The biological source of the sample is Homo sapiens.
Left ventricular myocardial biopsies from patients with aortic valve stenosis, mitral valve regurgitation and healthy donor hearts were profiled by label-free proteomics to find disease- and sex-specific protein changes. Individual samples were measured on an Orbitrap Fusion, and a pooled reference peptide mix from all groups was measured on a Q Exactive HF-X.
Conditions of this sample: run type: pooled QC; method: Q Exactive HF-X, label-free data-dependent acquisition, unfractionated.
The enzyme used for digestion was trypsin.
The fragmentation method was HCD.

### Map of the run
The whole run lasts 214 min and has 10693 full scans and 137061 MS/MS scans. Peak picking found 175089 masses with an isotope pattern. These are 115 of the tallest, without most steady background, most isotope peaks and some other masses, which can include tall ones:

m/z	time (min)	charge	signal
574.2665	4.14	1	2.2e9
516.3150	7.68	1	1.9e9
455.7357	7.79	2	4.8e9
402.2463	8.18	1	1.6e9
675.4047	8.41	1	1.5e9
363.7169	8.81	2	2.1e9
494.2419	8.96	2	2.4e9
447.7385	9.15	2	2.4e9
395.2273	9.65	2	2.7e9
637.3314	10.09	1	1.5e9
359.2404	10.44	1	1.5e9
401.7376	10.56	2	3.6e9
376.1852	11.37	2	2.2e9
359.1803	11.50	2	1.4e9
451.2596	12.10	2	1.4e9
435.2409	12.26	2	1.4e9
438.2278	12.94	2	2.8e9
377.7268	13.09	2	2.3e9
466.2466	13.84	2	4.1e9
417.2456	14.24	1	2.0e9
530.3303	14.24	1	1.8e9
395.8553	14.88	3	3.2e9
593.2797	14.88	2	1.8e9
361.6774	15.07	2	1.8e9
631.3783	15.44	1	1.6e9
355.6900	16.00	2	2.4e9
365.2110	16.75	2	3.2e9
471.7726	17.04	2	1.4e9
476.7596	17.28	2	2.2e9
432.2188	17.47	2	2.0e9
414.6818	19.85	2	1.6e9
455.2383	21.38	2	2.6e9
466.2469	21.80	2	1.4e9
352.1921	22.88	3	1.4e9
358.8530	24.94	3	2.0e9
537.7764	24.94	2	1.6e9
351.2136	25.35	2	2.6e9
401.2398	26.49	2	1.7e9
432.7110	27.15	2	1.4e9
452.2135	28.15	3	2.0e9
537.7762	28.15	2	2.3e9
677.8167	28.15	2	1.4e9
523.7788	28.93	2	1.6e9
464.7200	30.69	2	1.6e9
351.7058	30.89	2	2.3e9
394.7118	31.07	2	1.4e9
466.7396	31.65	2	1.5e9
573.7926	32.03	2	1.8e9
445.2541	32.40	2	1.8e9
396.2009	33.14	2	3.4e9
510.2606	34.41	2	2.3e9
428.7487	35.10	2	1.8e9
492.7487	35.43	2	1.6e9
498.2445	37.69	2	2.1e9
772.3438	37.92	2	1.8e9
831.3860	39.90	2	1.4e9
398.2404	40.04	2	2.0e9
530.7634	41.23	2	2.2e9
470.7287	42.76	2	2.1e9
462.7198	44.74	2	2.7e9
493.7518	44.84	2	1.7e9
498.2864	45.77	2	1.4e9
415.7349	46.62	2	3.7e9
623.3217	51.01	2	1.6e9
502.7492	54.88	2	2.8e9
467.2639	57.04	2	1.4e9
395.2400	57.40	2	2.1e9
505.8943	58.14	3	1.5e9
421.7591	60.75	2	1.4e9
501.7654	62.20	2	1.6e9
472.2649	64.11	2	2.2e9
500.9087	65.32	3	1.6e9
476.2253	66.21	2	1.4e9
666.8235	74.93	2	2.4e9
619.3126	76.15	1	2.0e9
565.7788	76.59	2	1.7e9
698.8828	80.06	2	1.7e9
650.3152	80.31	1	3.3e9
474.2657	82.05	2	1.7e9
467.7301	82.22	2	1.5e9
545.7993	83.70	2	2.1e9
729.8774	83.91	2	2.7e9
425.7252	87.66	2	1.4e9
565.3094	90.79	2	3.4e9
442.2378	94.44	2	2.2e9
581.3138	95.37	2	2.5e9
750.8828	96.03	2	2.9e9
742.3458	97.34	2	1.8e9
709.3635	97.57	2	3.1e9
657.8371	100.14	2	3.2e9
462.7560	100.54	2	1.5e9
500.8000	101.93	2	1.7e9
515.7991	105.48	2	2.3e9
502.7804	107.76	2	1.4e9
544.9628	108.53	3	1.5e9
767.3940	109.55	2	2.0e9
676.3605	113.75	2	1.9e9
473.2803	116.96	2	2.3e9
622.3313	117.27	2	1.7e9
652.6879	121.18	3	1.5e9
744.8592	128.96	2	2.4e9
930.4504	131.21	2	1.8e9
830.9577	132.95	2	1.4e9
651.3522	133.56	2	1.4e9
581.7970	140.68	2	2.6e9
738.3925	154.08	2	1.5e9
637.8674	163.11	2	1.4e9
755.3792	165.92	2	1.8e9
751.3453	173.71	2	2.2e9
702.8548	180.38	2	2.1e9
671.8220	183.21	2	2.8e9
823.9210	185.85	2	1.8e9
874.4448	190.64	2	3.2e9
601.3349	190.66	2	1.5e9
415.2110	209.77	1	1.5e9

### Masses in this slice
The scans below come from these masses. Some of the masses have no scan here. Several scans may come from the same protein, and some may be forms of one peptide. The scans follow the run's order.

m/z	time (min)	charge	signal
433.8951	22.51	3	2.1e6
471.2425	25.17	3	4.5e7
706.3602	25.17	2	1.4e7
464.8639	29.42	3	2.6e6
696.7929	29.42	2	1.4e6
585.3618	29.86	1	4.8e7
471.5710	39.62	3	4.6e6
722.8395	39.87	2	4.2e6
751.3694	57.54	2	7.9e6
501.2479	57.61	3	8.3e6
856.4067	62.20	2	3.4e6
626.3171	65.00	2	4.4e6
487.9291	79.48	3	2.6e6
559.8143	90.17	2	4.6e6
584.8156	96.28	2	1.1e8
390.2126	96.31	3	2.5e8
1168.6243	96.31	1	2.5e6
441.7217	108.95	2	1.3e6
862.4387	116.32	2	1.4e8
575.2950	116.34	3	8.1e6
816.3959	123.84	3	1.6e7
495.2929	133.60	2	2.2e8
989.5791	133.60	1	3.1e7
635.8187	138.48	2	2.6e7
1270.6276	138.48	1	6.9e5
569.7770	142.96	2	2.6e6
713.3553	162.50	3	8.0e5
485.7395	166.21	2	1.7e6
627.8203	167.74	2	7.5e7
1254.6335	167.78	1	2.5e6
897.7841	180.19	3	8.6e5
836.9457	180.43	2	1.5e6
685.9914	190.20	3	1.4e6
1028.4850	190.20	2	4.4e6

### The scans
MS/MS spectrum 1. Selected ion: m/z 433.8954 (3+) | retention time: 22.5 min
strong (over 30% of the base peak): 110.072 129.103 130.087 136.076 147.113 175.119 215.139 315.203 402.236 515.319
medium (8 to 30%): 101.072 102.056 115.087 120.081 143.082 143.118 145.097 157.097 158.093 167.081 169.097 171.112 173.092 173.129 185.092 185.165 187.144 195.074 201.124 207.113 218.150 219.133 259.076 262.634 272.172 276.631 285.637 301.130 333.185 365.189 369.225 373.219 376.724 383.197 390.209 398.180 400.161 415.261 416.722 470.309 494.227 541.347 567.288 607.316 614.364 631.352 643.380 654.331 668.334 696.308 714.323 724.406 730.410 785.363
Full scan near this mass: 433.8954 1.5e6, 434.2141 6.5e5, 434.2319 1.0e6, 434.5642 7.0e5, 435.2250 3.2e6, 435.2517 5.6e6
Hits:
- PYHATSGALSPAK [very high]
Source protein: Gap junction alpha-1 protein (GJA1, P17302)
Peak assignments: 110.072 is imm. H; 147.113 is y1; 315.203 is y3; 129.103 is y1-H2O; 402.236 is y4; 130.087 is y1-NH3; 136.076 is imm. Y; 515.319 is y5; 398.180 is b3; 643.380 is y7; 185.092 is int(SP); 218.150 is y2; 785.363 is b8; 201.124 is y2-NH3; 276.631 is b5-H2O^2; 730.410 is y8; 285.637 is b5^2; 167.081 is int(SP-H2O); 714.323 is b7; 169.097 is int(PA); 301.130 is int(YH); 173.092 is int(AT); 157.097 is int(SP-CO); 145.097 is int(AT-CO); 696.308 is b7-H2O

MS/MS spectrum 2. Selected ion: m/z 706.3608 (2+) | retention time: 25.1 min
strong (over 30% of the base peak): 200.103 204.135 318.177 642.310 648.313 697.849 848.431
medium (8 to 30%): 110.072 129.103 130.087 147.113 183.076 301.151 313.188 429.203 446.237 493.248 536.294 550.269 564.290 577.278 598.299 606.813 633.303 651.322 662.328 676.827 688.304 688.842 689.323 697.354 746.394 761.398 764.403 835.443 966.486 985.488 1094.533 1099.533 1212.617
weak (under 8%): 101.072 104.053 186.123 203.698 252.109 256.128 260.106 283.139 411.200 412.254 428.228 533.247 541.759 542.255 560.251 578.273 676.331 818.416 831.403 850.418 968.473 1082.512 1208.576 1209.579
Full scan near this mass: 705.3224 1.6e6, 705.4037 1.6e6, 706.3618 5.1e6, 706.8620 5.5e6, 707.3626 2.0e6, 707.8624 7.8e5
Hits:
- AQINHSIAMQNGK [very high]
Source protein: Myozenin-2 (MYOZ2, Q9NPC6)
Peak assignments: 200.103 is b2; 848.431 is y8; 697.849 is p-NH3^2; 318.177 is y3; 204.135 is y2; 648.313 is y6; 835.443 is b8; 985.488 is y9; 1099.533 is y10; 606.813 is y11^2; 577.278 is y5; 651.322 is b6; 564.290 is b5; 147.113 is y1; 966.486 is b9; 183.076 is b2-NH3; 550.269 is y10^2; 761.398 is y7; 129.103 is y1-H2O; 446.237 is y4; 764.403 is b7; 301.151 is y3-NH3; 536.294 is a5; 493.248 is y9^2; 1094.533 is b10; 697.354 is p-H2O^2; 313.188 is b3; 1212.617 is y11; 746.394 is b7-H2O; 598.299 is y11-NH3^2; 110.072 is imm. H; 662.328 is y12-NH3^2; 633.303 is b12^2; 130.087 is y1-NH3; 252.109 is int(NH); 1209.579 is b11 M+1; 428.228 is y4-H2O; 101.072 is imm. Q; 1082.512 is y10-NH3; 1208.576 is b11; 560.251 is y5-NH3; 186.123 is y2-H2O; 541.759 is y10-NH3^2; 831.403 is y8-NH3; 104.053 is imm. M; 818.416 is b8-NH3; 260.106 is int(MQ)

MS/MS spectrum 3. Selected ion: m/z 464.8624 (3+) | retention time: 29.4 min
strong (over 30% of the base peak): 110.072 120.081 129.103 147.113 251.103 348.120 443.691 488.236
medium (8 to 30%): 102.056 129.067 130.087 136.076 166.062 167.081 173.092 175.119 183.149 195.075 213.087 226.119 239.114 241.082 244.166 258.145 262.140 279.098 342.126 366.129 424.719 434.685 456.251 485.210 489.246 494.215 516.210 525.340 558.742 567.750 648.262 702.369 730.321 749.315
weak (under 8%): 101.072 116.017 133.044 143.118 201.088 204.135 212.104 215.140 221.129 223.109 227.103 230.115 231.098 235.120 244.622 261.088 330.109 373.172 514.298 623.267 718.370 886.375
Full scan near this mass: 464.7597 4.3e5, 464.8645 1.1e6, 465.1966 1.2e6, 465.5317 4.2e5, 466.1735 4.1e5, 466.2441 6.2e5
Hits:
- EEFTHTC(cam)PEDK [very high]
Source protein: Chloride intracellular channel protein 2 (CLIC2, O15247)
Peak assignments: 120.081 is imm. F; 110.072 is imm. H; 129.103 is y1-H2O; 147.113 is y1; 488.236 is y4; 443.691 is y7^2; 262.140 is y2; 749.315 is y6; 130.087 is y1-NH3; 239.114 is int(TH); 494.215 is y8^2; 241.082 is b2-H2O; 434.685 is y7-H2O^2; 567.750 is y9^2; 102.056 is a1; 485.210 is y8-H2O^2; 648.262 is y5; 558.742 is y9-H2O^2; 231.098 is a2; 886.375 is y7; 227.103 is int(PE); 373.172 is y3-H2O; 133.044 is imm. C(cam); 623.267 is y10-H2O^2; 244.622 is y4^2

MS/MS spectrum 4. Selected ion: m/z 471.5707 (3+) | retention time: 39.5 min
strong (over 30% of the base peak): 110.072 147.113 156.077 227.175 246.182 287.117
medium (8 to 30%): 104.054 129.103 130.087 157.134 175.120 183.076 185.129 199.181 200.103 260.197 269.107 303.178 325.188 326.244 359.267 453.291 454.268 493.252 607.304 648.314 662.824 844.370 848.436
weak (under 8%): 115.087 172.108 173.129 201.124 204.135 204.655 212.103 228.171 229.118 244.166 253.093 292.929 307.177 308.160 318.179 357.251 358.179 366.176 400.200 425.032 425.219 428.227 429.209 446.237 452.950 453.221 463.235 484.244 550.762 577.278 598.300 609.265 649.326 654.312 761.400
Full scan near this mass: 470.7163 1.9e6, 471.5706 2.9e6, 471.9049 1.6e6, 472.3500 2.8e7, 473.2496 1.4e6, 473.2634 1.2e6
Against scan 2, this peptide measures about 0.98 Da heavier. Shared peaks include that scan's y2, y3, y4, y5, y6, y7, y8 and y9^2. Moved by the same mass, divided by the ion's charge: scan 2's y10^2 to 550.762, y11^2 to 607.304.
Hits:
- AQIN(deam)HSIAMQNGK [very high]
Source protein: Myozenin-2 (MYOZ2, Q9NPC6)
Peak assignments: 110.072 is imm. H; 147.113 is y1; 129.103 is y1-H2O; 648.314 is y6; 200.103 is b2; 183.076 is b2-NH3; 130.087 is y1-NH3; 848.436 is y8; 493.252 is y9^2; 662.824 is y12-NH3^2; 607.304 is y11^2; 104.054 is imm. M; 318.179 is y3; 761.400 is y7; 577.278 is y5; 428.227 is y4-H2O; 172.108 is a2; 366.176 is int(IN(deam)H); 446.237 is y4; 550.762 is y10^2; 429.209 is y4-NH3; 598.300 is y11-H2O^2; 204.135 is y2

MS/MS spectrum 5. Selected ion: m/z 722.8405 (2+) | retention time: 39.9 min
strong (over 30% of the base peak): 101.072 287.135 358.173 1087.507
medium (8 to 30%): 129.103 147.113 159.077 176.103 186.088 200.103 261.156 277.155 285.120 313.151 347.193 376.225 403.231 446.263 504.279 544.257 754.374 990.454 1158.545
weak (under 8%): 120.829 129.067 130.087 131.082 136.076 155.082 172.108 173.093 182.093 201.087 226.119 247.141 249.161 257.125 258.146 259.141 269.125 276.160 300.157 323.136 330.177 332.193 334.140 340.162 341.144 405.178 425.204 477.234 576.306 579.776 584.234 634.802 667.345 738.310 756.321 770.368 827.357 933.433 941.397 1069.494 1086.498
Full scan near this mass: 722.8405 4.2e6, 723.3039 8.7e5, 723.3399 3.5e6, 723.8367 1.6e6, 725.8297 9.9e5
Hits: unknown

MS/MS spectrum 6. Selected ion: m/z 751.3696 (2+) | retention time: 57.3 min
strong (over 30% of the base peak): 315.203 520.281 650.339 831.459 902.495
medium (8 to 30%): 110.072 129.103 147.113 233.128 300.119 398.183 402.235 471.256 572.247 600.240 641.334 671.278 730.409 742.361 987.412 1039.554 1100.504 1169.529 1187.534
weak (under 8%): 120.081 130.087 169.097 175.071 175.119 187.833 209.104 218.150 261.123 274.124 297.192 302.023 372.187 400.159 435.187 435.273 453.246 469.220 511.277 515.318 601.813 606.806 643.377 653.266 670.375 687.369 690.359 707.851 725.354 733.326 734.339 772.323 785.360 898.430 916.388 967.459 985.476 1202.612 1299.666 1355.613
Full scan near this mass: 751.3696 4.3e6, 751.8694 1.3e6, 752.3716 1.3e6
Compared with scan 1, the neutral mass is about 202.06 Da heavier. Shared peaks include that scan's y1, y2, y3, y4, y5, y7 and y8. Shifted by that mass: scan 1's b3 to 600.240 (b5 here), b7 to 916.388 (b9 here), b8 to 987.412 (b10 here).
Hits:
- SDPYHATSGALSPAK [very high]
Source protein: Gap junction alpha-1 protein (GJA1, P17302)
Peak assignments: 650.339 is y13^2; 520.281 is y11^2; 315.203 is y3; 902.495 is y10; 831.459 is y9; 1039.554 is y11; 110.072 is imm. H; 402.235 is y4; 147.113 is y1; 600.240 is b5; 671.278 is b6; 641.334 is y13-H2O^2; 1187.534 is b12; 572.247 is a5; 742.361 is p-H2O^2; 398.183 is int(PYH); 300.119 is b3; 1169.529 is b12-H2O; 730.409 is y8; 233.128 is int(PY-CO); 987.412 is b10; 129.103 is y1-H2O; 1100.504 is b11; 1202.612 is y12; 511.277 is y11-H2O^2; 601.813 is y12^2; 209.104 is int(HA); 469.220 is int(PYHA); 772.323 is b7; 707.851 is y14^2; 643.377 is y7; 218.150 is y2; 130.087 is y1-NH3; 297.192 is y3-H2O; 169.097 is int(PA); 261.123 is int(PY); 515.318 is y5; 916.388 is b9; 1355.613 is b14; 175.071 is a2; 1299.666 is y13; 653.266 is b6-H2O

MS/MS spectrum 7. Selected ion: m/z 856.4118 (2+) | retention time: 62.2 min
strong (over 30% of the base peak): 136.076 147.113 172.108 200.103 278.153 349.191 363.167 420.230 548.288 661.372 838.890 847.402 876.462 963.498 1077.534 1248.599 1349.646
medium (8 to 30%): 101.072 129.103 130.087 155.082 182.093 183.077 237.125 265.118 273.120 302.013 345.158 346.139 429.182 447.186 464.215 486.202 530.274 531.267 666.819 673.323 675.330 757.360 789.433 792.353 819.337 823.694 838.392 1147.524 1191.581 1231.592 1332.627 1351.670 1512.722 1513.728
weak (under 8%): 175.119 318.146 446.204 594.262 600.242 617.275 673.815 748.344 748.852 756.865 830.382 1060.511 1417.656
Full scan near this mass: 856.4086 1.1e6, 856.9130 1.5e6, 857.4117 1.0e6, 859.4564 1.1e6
Hits:
- QAYTGNNSSQIQAAMK [very high]
Source protein: Mitochondrial import receptor subunit TOM70 (TOMM70, O94826)
Peak assignments: 847.402 is p-H2O^2; 200.103 is b2; 136.076 is imm. Y; 1248.599 is y12; 363.167 is b3; 1349.646 is y13; 420.230 is y4; 349.191 is y3; 548.288 is y5; 278.153 is y2; 963.498 is y9; 876.462 is y8; 147.113 is y1; 172.108 is a2; 661.372 is y6; 1077.534 is y10; 447.186 is b4-NH3; 182.093 is b2-H2O; 1513.728 is y14 M+1; 1191.581 is y11; 1512.722 is y14; 346.139 is b3-NH3; 265.118 is int(YT); 129.103 is y1-H2O; 237.125 is int(YT-CO); 130.087 is y1-NH3; 789.433 is y7; 345.158 is b3-H2O; 101.072 is a1; 183.077 is b2-NH3; 675.330 is y13^2; 819.337 is b8-NH3; 1332.627 is y13-NH3; 464.215 is b4; 273.120 is int(TGN); 666.819 is y13-NH3^2; 1060.511 is y10-NH3; 446.204 is b4-H2O; 617.275 is b6-H2O; 756.865 is y14^2; 748.344 is y14-NH3^2

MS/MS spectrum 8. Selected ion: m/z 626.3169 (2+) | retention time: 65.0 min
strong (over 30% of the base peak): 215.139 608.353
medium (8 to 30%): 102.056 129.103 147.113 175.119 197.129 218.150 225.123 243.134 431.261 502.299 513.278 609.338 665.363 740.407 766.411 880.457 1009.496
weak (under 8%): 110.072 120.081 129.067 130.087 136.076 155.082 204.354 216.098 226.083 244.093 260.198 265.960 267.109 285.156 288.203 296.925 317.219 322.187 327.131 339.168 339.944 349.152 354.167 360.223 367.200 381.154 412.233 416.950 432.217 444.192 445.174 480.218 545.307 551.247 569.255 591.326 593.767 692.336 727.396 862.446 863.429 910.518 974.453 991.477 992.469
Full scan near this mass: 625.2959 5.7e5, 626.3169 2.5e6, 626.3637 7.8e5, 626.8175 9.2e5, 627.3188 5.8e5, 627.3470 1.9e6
Hits:
- EIENTYANVAK [very high]
Source protein: Chloride intracellular channel protein 2 (CLIC2, O15247)
Peak assignments: 215.139 is a2; 1009.496 is y9; 665.363 is y6; 502.299 is y5; 880.457 is y8; 102.056 is a1; 243.134 is b2; 766.411 is y7; 129.103 is y1-H2O; 147.113 is y1; 218.150 is y2; 431.261 is y4; 225.123 is b2-H2O; 863.429 is y8-NH3; 992.469 is y9-NH3; 136.076 is imm. Y; 569.255 is b5-H2O; 130.087 is y1-NH3; 991.477 is y9-H2O; 244.093 is int(EN); 216.098 is int(NT); 226.083 is int(EN-H2O); 317.219 is y3; 354.167 is b3-H2O; 862.446 is y8-H2O; 285.156 is int(ANV); 432.217 is y8-NH3^2; 349.152 is int(YAN)

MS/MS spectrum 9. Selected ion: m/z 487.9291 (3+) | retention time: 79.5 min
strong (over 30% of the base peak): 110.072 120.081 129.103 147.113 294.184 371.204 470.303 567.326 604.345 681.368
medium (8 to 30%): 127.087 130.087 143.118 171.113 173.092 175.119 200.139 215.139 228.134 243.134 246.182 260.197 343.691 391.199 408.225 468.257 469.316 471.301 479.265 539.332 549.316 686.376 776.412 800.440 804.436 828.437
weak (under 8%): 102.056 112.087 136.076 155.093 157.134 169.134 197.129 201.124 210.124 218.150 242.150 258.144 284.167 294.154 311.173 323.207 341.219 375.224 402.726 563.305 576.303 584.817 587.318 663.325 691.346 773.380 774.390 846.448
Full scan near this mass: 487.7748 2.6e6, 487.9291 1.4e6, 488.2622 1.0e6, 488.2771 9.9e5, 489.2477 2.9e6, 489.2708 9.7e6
Hits:
- (fo)-HKTGPNLHGLFGR [very low]
- HK(fo)TGPNLHGLFGR [very low]
Same sequence; the site is what is uncertain.
Source protein: Cytochrome c (CYCS, P99999), if the peptide is right
Peak assignments for the leading candidate: 120.081 is imm. F; 110.072 is imm. H; 549.316 is y5; 175.119 is y1; 343.691 is y6^2; 776.412 is b7; 686.376 is y6; 663.325 is b6; 584.817 is y11^2; 294.154 is b2; 576.303 is y11-NH3^2; 112.087 is imm. R-NH3

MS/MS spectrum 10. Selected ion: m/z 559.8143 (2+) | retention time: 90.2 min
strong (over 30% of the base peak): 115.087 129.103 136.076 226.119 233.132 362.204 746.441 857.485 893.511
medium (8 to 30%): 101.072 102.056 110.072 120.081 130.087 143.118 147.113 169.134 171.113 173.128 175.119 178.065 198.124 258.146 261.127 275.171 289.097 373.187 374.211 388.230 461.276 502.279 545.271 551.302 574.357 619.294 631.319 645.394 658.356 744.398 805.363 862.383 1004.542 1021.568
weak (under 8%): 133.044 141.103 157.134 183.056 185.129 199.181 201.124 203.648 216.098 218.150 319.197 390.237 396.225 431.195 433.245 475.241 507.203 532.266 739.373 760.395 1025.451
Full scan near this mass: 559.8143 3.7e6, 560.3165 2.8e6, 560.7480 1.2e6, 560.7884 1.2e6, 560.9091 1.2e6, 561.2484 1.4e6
Hits:
- PQFTALVSQK [very high]
Source protein: Spectrin beta chain, erythrocytic (SPTB, P11277)
Peak assignments: 226.119 is b2; 893.511 is y8; 362.204 is y3; 746.441 is y7; 129.103 is y1-H2O; 120.081 is imm. F; 147.113 is y1; 198.124 is a2; 502.279 is y9-H2O^2; 551.302 is p-NH3^2; 461.276 is y4; 130.087 is y1-NH3; 373.187 is b3; 1021.568 is y9; 1004.542 is y9-NH3; 645.394 is y6; 658.356 is b6; 574.357 is y5; 101.072 is imm. Q; 258.146 is y2-NH3; 275.171 is y2; 545.271 is b5; 157.134 is int(AL-CO); 433.245 is int(FTAL); 216.098 is int(SQ); 185.129 is int(AL)

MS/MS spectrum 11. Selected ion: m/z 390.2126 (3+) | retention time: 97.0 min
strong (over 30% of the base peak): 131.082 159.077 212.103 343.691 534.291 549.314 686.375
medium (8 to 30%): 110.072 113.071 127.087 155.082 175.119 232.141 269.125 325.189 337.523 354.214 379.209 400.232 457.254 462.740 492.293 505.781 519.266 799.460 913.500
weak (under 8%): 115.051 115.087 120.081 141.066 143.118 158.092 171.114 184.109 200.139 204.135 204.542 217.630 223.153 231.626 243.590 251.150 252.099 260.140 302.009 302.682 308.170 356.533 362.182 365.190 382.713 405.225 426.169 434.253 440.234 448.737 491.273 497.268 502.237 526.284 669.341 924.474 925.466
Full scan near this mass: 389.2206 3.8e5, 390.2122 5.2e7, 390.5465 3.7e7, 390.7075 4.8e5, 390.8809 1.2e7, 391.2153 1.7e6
Hits:
- TGPNLHGLFGR [very high]
Source protein: Cytochrome c (CYCS, P99999)
Peak assignments: 549.314 is y5; 686.375 is y6; 131.082 is a2; 343.691 is y6^2; 534.291 is y10^2; 159.077 is b2; 212.103 is int(PN); 337.523 is y9^3; 505.781 is y9^2; 110.072 is imm. H; 379.209 is y3; 457.254 is y8^2; 799.460 is y7; 913.500 is y8; 269.125 is int(GPN); 325.189 is int(PNL); 127.087 is int(GP-CO); 400.232 is y7^2; 519.266 is int(PNLHG); 492.293 is y4; 232.141 is y2; 155.082 is int(GP); 175.119 is y1; 120.081 is imm. F; 362.182 is y3-NH3; 497.268 is y9-NH3^2; 158.092 is y1-NH3; 251.150 is int(LH); 365.190 is int(NLH); 141.066 is b2-H2O; 356.533 is y10^3; 448.737 is y8-NH3^2; 308.170 is int(LHG); 184.109 is int(PN-CO); 669.341 is y6-NH3; 143.118 is int(GL-CO); 171.114 is int(GL)

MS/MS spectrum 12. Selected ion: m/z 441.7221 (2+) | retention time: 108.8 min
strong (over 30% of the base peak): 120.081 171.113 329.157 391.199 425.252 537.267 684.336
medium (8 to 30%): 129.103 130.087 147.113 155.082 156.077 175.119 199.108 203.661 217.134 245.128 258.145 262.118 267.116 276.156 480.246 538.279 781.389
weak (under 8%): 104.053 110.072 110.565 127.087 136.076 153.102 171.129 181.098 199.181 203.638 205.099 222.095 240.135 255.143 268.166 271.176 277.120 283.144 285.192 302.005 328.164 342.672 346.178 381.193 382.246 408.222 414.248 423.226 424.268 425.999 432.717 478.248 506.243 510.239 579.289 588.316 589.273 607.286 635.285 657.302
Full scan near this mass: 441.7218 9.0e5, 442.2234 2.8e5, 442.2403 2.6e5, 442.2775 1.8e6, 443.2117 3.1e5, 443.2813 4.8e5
Hits:
- TPFGGFEK [very high]
Source protein: Myozenin-2 (MYOZ2, Q9NPC6)
Peak assignments: 391.199 is y7^2; 684.336 is y6; 537.267 is y5; 120.081 is imm. F; 171.113 is a2; 217.134 is int(PF-CO); 147.113 is y1; 199.108 is b2; 129.103 is y1-H2O; 781.389 is y7; 130.087 is y1-NH3; 480.246 is y4; 262.118 is int(FGG); 276.156 is y2; 258.145 is y2-H2O; 245.128 is int(PF); 423.226 is y3; 181.098 is b2-H2O; 328.164 is b3-H2O; 635.285 is int(PFGGFE); 277.120 is int(FE); 432.717 is p-H2O^2; 579.289 is a6; 506.243 is int(PFGGF); 205.099 is int(FG); 346.178 is b3; 342.672 is y6^2; 589.273 is b6-H2O; 607.286 is b6

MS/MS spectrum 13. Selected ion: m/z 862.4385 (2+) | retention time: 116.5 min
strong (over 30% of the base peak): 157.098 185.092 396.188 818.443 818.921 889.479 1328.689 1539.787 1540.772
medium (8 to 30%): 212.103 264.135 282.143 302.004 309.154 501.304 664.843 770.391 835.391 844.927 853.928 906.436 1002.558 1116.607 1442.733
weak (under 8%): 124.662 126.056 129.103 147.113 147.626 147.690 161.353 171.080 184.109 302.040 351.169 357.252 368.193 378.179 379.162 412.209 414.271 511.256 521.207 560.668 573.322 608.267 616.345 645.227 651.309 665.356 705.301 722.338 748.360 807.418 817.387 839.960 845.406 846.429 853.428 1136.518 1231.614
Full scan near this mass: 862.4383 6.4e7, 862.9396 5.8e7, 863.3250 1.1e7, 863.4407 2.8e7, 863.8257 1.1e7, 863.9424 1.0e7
Hits:
- SPPNPDNIAPGYSGPLK [very high]
Source protein: Myozenin-2 (MYOZ2, Q9NPC6)
Peak assignments: 818.921 is y16^2; 818.443 is y8; 1328.689 is y13; 157.098 is a2; 1539.787 is y15; 185.092 is b2; 889.479 is y9; 396.188 is b4; 770.391 is y15^2; 212.103 is int(PN); 853.928 is p-NH3^2; 1442.733 is y14; 282.143 is b3; 309.154 is int(PPN); 1116.607 is y11; 501.304 is y5; 1002.558 is y10; 835.391 is b8; 264.135 is b3-H2O; 906.436 is b9; 664.843 is y13^2; 368.193 is a4; 414.271 is y4; 1231.614 is y12; 357.252 is y3; 147.113 is y1; 651.309 is int(PNPDNI); 184.109 is int(PN-CO); 378.179 is b4-H2O; 379.162 is b4-NH3; 817.387 is b8-H2O; 129.103 is y1-H2O; 853.428 is p-H2O^2; 608.267 is b6

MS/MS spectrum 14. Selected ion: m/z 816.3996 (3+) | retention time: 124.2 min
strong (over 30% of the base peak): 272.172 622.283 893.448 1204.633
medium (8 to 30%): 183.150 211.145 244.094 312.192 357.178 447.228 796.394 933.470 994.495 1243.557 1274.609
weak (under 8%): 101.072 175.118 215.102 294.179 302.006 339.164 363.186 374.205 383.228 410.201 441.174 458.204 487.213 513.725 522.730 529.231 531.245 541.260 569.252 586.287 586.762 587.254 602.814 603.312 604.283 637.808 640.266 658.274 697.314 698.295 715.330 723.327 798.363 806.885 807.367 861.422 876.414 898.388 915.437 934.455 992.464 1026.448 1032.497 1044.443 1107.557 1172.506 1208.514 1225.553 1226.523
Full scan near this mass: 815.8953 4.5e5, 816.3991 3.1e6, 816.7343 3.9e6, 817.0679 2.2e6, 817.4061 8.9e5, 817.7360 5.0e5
Hits:
- VDGSNLEGGSQQAPLTPPNTPDPR [high]
Source protein: Myozenin-2 (MYOZ2, Q9NPC6)
Peak assignments: 272.172 is y2; 893.448 is y8; 622.283 is int(PPNTPD); 1204.633 is y11; 994.495 is y9; 312.192 is int(PLT); 1243.557 is b13; 447.228 is y8^2; 211.145 is int(PL); 796.394 is y7; 244.094 is int(EGG); 357.178 is int(NLE); 183.150 is int(PL-CO); 101.072 is imm. Q; 586.287 is b6; 1225.553 is b13-H2O; 715.330 is b7; 569.252 is b6-NH3; 1172.506 is b12; 1226.523 is b13-NH3; 294.179 is int(PLT-H2O); 603.312 is y11^2 M+1; 602.814 is y11^2; 175.118 is y1; 698.295 is b7-NH3; 410.201 is int(TPPN); 898.388 is b10-H2O; 215.102 is b2; 1026.448 is b11-H2O; 697.314 is b7-H2O; 383.228 is int(APLT); 876.414 is y8-NH3; 339.164 is int(NLE-H2O)

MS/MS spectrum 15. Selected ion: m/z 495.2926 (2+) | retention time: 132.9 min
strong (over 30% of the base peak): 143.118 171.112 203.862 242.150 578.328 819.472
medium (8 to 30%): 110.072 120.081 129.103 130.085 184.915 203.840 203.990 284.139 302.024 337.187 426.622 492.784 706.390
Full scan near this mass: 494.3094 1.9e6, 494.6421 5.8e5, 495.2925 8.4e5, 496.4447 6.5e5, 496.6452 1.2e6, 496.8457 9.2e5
Hits:
- GLLQLQW(kyn)K [high]
Source protein: Mitochondrial import receptor subunit TOM70 (TOMM70, O94826)
Peak assignments: 143.118 is a2; 242.150 is int(LQ); 819.472 is y6; 171.112 is b2; 578.328 is y4; 129.103 is y1-H2O; 706.390 is y5; 337.187 is y2; 130.085 is y1-NH3

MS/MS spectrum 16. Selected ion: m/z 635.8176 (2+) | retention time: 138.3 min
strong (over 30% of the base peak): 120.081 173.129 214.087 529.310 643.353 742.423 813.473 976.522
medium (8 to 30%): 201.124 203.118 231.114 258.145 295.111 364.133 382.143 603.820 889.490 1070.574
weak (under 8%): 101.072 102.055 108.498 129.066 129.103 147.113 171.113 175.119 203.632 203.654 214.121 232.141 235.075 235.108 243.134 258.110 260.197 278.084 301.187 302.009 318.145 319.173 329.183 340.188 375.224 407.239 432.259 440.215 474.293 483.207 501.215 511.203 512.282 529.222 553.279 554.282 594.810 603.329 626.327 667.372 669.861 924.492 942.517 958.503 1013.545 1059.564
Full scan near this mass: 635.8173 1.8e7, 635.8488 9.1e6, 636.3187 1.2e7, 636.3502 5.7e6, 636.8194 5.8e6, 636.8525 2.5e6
Hits:
- FM(ox)SFVNPLSGR [very high]
Source protein: Myozenin-2 (MYOZ2, Q9NPC6)
Peak assignments: 976.522 is y9; 643.353 is y6; 529.310 is y5; 120.081 is imm. F; 742.423 is y7; 295.111 is b2; 889.490 is y8; 382.143 is b3; 603.820 is p-CH4SO^2; 231.114 is b2-CH4SO; 364.133 is b3-H2O; 319.173 is y3; 958.503 is y9-H2O; 232.141 is y2; 511.203 is b4-H2O; 318.145 is b3-CH4SO; 235.075 is int(M(ox)S); 432.259 is y4; 512.282 is y5-NH3; 175.119 is y1; 1059.564 is y10-CH4SO; 553.279 is y10-H2O^2; 235.108 is int(SF); 214.121 is int(VN); 626.327 is y6-NH3
Probable co-eluting peptide: SLGAEPLEVDLK, 2+, precursor 635.85. Ions: 147.113 is y1; 201.124 is b2; 258.145 is b3; 260.197 is y2; 329.183 is b4; 375.224 is y3; 474.293 is y4; 813.473 is y7; 942.517 is y8; 1013.545 is y9; 1070.574 is y10

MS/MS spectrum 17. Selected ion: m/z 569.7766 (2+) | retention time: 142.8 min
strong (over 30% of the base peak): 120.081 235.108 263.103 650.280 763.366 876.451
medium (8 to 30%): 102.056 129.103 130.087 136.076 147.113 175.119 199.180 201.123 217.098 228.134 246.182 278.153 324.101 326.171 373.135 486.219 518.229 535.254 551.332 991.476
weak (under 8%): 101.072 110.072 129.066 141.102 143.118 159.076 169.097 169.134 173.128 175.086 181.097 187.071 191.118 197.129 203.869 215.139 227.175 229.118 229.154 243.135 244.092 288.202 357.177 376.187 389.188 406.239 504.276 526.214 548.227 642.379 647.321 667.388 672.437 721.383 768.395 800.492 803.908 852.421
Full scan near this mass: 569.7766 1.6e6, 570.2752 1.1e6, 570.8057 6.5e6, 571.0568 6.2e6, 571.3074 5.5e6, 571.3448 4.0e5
Hits:
- FDILDQEMK [very high]
Source protein: Spectrin beta chain, erythrocytic (SPTB, P11277)
Peak assignments: 120.081 is imm. F; 763.366 is y6; 263.103 is b2; 650.280 is y5; 876.451 is y7; 235.108 is a2; 147.113 is y1; 991.476 is y8; 201.123 is int(DI-CO); 129.103 is y1-H2O; 535.254 is y4; 278.153 is y2; 130.087 is y1-NH3; 199.180 is int(IL-CO); 373.135 is int(DQE); 102.056 is imm. E; 518.229 is y4-NH3; 486.219 is int(LDQE); 244.092 is int(DQ); 376.187 is b3; 227.175 is int(IL); 229.118 is int(DI); 101.072 is imm. Q; 357.177 is int(LDQ); 389.188 is y3-H2O

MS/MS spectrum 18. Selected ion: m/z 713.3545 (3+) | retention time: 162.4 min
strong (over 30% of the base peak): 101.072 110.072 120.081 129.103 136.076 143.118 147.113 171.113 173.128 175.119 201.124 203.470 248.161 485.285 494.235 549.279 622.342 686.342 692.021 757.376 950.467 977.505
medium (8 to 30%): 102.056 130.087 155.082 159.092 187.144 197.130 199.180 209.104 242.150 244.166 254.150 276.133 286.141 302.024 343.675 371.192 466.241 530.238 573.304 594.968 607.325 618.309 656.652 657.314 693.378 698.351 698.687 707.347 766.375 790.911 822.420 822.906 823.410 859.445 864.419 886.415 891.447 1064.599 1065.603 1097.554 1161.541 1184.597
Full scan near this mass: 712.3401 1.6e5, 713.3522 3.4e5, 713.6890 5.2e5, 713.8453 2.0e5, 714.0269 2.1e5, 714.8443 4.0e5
Hits:
- GLDAHLEQIFQEAHGM(ox)VAR [very high]
Source protein: Spectrin beta chain, erythrocytic (SPTB, P11277)
Peak assignments: 120.081 is imm. F; 110.072 is imm. H; 692.021 is p-CH4SO^3; 175.119 is y1; 549.279 is y5; 686.342 is y6; 977.505 is b9; 143.118 is a2; 494.235 is b5; 757.376 is y7; 101.072 is imm. Q; 485.285 is y5-CH4SO; 171.113 is b2; 622.342 is y6-CH4SO; 823.410 is y14^2 M+1; 864.419 is b8; 343.675 is y6^2; 607.325 is b6; 790.911 is y14-CH4SO^2; 891.447 is y15^2; 286.141 is b3; 766.375 is y13^2; 466.241 is a5; 102.056 is imm. E; 822.906 is y14^2; 707.347 is p-H2O^3; 1097.554 is y10-CH4SO; 656.652 is y17^3; 618.309 is b11-NH3^2; 859.445 is y15-CH4SO^2; 693.378 is y7-CH4SO; 1161.541 is y10; 886.415 is y8; 371.192 is int(LEQ); 822.420 is y8-CH4SO

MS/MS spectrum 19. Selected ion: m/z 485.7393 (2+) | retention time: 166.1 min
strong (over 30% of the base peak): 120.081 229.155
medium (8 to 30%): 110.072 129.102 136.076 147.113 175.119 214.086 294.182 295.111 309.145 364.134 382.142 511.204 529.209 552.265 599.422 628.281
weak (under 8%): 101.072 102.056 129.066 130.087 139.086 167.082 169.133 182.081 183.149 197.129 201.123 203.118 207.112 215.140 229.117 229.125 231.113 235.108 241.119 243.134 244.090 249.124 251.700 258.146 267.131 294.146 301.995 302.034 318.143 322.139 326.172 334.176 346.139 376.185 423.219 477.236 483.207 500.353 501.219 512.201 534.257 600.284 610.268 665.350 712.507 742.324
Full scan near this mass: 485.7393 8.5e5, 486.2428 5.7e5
Compared with scan 16, the neutral mass is about 300.16 Da lighter. Recurring here: that scan's b2 and b3. Moved by the same mass: scan 16's y5 to 229.155 (y2 here).
Hits:
- FM(ox)SFVNPL [very high]
Source protein: Myozenin-2 (MYOZ2, Q9NPC6)
Peak assignments: 229.155 is y2; 120.081 is imm. F; 295.111 is b2; 382.142 is b3; 511.204 is b4-H2O; 628.281 is b5; 529.209 is b4; 364.134 is b3-H2O; 610.268 is b5-H2O; 742.324 is b6; 235.108 is int(SF); 501.219 is a4; 318.143 is b3-CH4SO; 231.113 is b2-CH4SO; 600.284 is a5; 207.112 is int(SF-CO); 326.172 is y3-NH3; 334.176 is int(SFV)

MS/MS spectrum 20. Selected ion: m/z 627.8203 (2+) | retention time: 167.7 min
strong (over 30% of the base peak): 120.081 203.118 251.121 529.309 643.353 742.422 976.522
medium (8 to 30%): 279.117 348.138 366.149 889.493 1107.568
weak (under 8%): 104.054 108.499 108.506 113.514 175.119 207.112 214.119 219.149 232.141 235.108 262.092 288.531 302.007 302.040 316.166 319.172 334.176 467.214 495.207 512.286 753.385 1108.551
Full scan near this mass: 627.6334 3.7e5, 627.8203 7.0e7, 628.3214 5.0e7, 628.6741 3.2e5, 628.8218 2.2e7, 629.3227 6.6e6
Compared with scan 16, this peptide measures about 15.99 Da lighter. Shared peaks include scan 16's y1, y2, y3, y5, y6, y7, y8 and y9. Moved by the same mass: scan 16's b2 to 279.117, b3 to 366.149.
Hits:
- FMSFVNPLSGR [very high]
Source protein: Myozenin-2 (MYOZ2, Q9NPC6)
Peak assignments: 976.522 is y9; 251.121 is a2; 643.353 is y6; 529.309 is y5; 742.422 is y7; 120.081 is imm. F; 279.117 is b2; 889.493 is y8; 348.138 is b3-H2O; 366.149 is b3; 1107.568 is y10; 235.108 is int(SF); 319.172 is y3; 207.112 is int(SF-CO); 104.054 is imm. M; 334.176 is int(SFV); 512.286 is y5-NH3; 495.207 is b4-H2O; 232.141 is y2; 175.119 is y1; 214.119 is int(VN); 316.166 is int(SFV-H2O)

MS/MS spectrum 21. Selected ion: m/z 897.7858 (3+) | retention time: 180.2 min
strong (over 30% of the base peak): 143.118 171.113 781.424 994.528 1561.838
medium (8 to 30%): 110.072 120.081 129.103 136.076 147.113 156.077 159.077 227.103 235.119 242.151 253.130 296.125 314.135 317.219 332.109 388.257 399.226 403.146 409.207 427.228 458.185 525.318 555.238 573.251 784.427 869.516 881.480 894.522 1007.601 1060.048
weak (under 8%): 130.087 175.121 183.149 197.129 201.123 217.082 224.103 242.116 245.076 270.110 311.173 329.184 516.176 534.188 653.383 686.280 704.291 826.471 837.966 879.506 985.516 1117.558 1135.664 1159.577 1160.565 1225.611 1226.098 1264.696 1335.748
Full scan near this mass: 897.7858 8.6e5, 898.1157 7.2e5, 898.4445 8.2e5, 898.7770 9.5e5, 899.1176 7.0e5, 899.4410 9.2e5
Hits:
- AVASEDMPESLPEAEQLLQQHAGIK [very high]
Source protein: Spectrin beta chain, erythrocytic (SPTB, P11277)
Peak assignments: 994.528 is y18^2; 1561.838 is y14; 781.424 is y7; 171.113 is b2; 143.118 is a2; 403.146 is int(ASED); 242.151 is b3; 314.135 is int(PES); 227.103 is int(PE); 332.109 is int(SED); 894.522 is y8; 573.251 is b6; 147.113 is y1; 1060.048 is y19^2; 881.480 is y16^2; 110.072 is imm. H; 159.077 is int(AS); 388.257 is y4; 525.318 is y5; 1007.601 is y9; 129.103 is y1-H2O; 555.238 is b6-H2O; 296.125 is int(PES-H2O); 317.219 is y3; 329.184 is b4; 130.087 is y1-NH3; 837.966 is y15^2; 201.123 is int(SL); 1135.664 is y10; 985.516 is y18-H2O^2; 653.383 is y6; 704.291 is b7; 1335.748 is y12; 1117.558 is y20^2; 311.173 is b4-H2O; 1225.611 is y22^2; 217.082 is int(SE); 245.076 is int(ED); 1264.696 is y11; 686.280 is b7-H2O

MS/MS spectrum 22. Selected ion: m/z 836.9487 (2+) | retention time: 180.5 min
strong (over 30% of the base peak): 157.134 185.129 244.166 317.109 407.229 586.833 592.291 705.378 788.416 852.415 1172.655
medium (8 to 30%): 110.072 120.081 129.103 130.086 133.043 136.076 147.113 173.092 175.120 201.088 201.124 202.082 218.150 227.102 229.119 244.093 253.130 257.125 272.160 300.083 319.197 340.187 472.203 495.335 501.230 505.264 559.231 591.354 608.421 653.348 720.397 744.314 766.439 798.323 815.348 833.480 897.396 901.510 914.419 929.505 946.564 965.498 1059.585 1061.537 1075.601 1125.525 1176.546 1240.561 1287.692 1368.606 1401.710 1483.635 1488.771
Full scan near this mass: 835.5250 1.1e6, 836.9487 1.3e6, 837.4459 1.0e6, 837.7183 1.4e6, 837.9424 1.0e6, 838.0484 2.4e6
Hits:
- AISNDPELLEALYPK [very high]
Source protein: Myozenin-2 (MYOZ2, Q9NPC6)
Peak assignments: 1172.655 is y10; 157.134 is a2; 244.166 is y2; 317.109 is int(SND); 185.129 is b2; 586.833 is y10^2; 407.229 is y3; 147.113 is y1; 202.082 is int(SN); 833.480 is y7; 720.397 is y6; 129.103 is y1-H2O; 1488.771 is y13; 946.564 is y8; 501.230 is b5; 1287.692 is y11; 227.102 is int(PE); 130.086 is y1-NH3; 201.124 is int(IS); 340.187 is int(PEL); 136.076 is imm. Y; 272.160 is b3; 173.092 is int(EA-CO); 591.354 is y5; 653.348 is int(PELLEA); 201.088 is int(EA); 1075.601 is y9; 1401.710 is y12

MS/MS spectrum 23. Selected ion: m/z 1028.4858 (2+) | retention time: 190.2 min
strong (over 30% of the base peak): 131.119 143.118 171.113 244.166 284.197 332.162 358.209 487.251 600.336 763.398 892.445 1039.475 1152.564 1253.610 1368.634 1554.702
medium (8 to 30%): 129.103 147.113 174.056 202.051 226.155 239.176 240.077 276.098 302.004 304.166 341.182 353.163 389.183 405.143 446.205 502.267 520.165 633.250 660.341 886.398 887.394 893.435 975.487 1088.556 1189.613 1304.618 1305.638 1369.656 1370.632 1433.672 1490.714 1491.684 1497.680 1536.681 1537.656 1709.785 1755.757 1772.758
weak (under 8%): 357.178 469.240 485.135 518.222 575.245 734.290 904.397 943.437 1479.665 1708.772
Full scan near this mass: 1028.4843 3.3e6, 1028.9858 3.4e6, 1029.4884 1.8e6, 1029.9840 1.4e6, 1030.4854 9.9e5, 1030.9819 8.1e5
Hits:
- GIIW(diox)GEDTLM(ox)EYLENPK [high]
Source protein: Cytochrome c (CYCS, P99999)
Peak assignments: 244.166 is y2; 358.209 is y3; 1554.702 is y13; 1039.475 is y8; 600.336 is y5; 1368.634 is y11; 171.113 is b2; 332.162 is int(IW(diox)); 487.251 is y4; 284.197 is b3; 892.445 is y7; 143.118 is a2; 763.398 is y6; 1152.564 is y9; 1253.610 is y10; 1189.613 is y10-CH4SO; 341.182 is y3-NH3; 1497.680 is y12; 1755.757 is y14-NH3; 502.267 is b4; 1772.758 is y14; 389.183 is int(IW(diox)G); 520.165 is int(W(diox)GED); 1536.681 is y13-H2O; 226.155 is y2-H2O; 147.113 is y1; 887.394 is b8-H2O M+1; 886.398 is b8-H2O; 405.143 is int(W(diox)GE); 129.103 is y1-H2O; 304.166 is int(IW(diox)-CO); 276.098 is int(W(diox)G); 1709.785 is y14-CH4SO M+1; 943.437 is y15^2; 469.240 is y4-H2O; 357.178 is int(LEN); 518.222 is int(IW(diox)GE); 1708.772 is y14-CH4SO; 1479.665 is y12-H2O

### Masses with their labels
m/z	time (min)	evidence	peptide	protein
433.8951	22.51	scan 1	PYHATSGALSPAK	GJA1
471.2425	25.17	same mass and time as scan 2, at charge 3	AQINHSIAMQNGK	MYOZ2
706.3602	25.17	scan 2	AQINHSIAMQNGK	MYOZ2
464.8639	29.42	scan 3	EEFTHTC(cam)PEDK	CLIC2
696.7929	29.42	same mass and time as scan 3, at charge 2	EEFTHTC(cam)PEDK	CLIC2
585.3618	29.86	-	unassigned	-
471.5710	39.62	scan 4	AQIN(deam)HSIAMQNGK	MYOZ2
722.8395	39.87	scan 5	unassigned	-
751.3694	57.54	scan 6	SDPYHATSGALSPAK	GJA1
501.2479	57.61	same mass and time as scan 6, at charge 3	SDPYHATSGALSPAK	GJA1
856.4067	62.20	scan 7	QAYTGNNSSQIQAAMK	TOMM70
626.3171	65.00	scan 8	EIENTYANVAK	CLIC2
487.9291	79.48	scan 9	(fo)-HKTGPNLHGLFGR (only a guess)	CYCS, if the peptide is right
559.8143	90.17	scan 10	PQFTALVSQK	SPTB
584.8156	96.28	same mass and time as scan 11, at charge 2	TGPNLHGLFGR	CYCS
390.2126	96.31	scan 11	TGPNLHGLFGR	CYCS
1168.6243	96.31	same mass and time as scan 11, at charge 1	TGPNLHGLFGR	CYCS
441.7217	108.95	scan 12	TPFGGFEK	MYOZ2
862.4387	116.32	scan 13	SPPNPDNIAPGYSGPLK	MYOZ2
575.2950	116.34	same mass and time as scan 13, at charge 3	SPPNPDNIAPGYSGPLK	MYOZ2
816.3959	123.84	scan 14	VDGSNLEGGSQQAPLTPPNTPDPR	MYOZ2
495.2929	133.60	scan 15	GLLQLQW(kyn)K	TOMM70
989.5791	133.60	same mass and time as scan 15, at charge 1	GLLQLQW(kyn)K	TOMM70
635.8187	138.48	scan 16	FM(ox)SFVNPLSGR	MYOZ2
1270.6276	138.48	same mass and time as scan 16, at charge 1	FM(ox)SFVNPLSGR	MYOZ2
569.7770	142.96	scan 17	FDILDQEMK	SPTB
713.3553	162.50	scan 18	GLDAHLEQIFQEAHGM(ox)VAR	SPTB
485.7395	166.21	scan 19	FM(ox)SFVNPL	MYOZ2
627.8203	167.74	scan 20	FMSFVNPLSGR	MYOZ2
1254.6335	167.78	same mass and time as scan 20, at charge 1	FMSFVNPLSGR	MYOZ2
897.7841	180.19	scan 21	AVASEDMPESLPEAEQLLQQHAGIK	SPTB
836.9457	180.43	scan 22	AISNDPELLEALYPK	MYOZ2
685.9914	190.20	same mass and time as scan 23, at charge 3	GIIW(diox)GEDTLM(ox)EYLENPK	CYCS
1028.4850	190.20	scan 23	GIIW(diox)GEDTLM(ox)EYLENPK	CYCS

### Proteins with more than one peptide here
- Scans 1 and 6: 2 peptides of Gap junction alpha-1 protein (GJA1, P17302). These scans cover residues 244-258 of its 382 residues.
- Scans 2, 4, 12, 13, 14, 16, 19, 20 and 22: 7 peptides of Myozenin-2 (MYOZ2, Q9NPC6). These scans cover residues 79-132, 155-169, 190-197 and 219-229 of its 264 residues.
- Scans 3 and 8: 2 peptides of Chloride intracellular channel protein 2 (CLIC2, O15247). These scans cover residues 223-244 of its 247 residues.
- Scans 7 and 15: 2 peptides of Mitochondrial import receptor subunit TOM70 (TOMM70, O94826). These scans cover residues 448-463 and 517-524 of its 608 residues.
- Scans 10, 17, 18 and 21: 4 peptides of Spectrin beta chain, erythrocytic (SPTB, P11277). These scans cover residues 688-706, 890-898, 1083-1107 and 1344-1353 of its 2137 residues.
- Scans 11 and 23: 2 peptides of Cytochrome c (CYCS, P99999). These scans cover residues 29-39 and 57-73 of its 105 residues. Scan 9 may belong here too.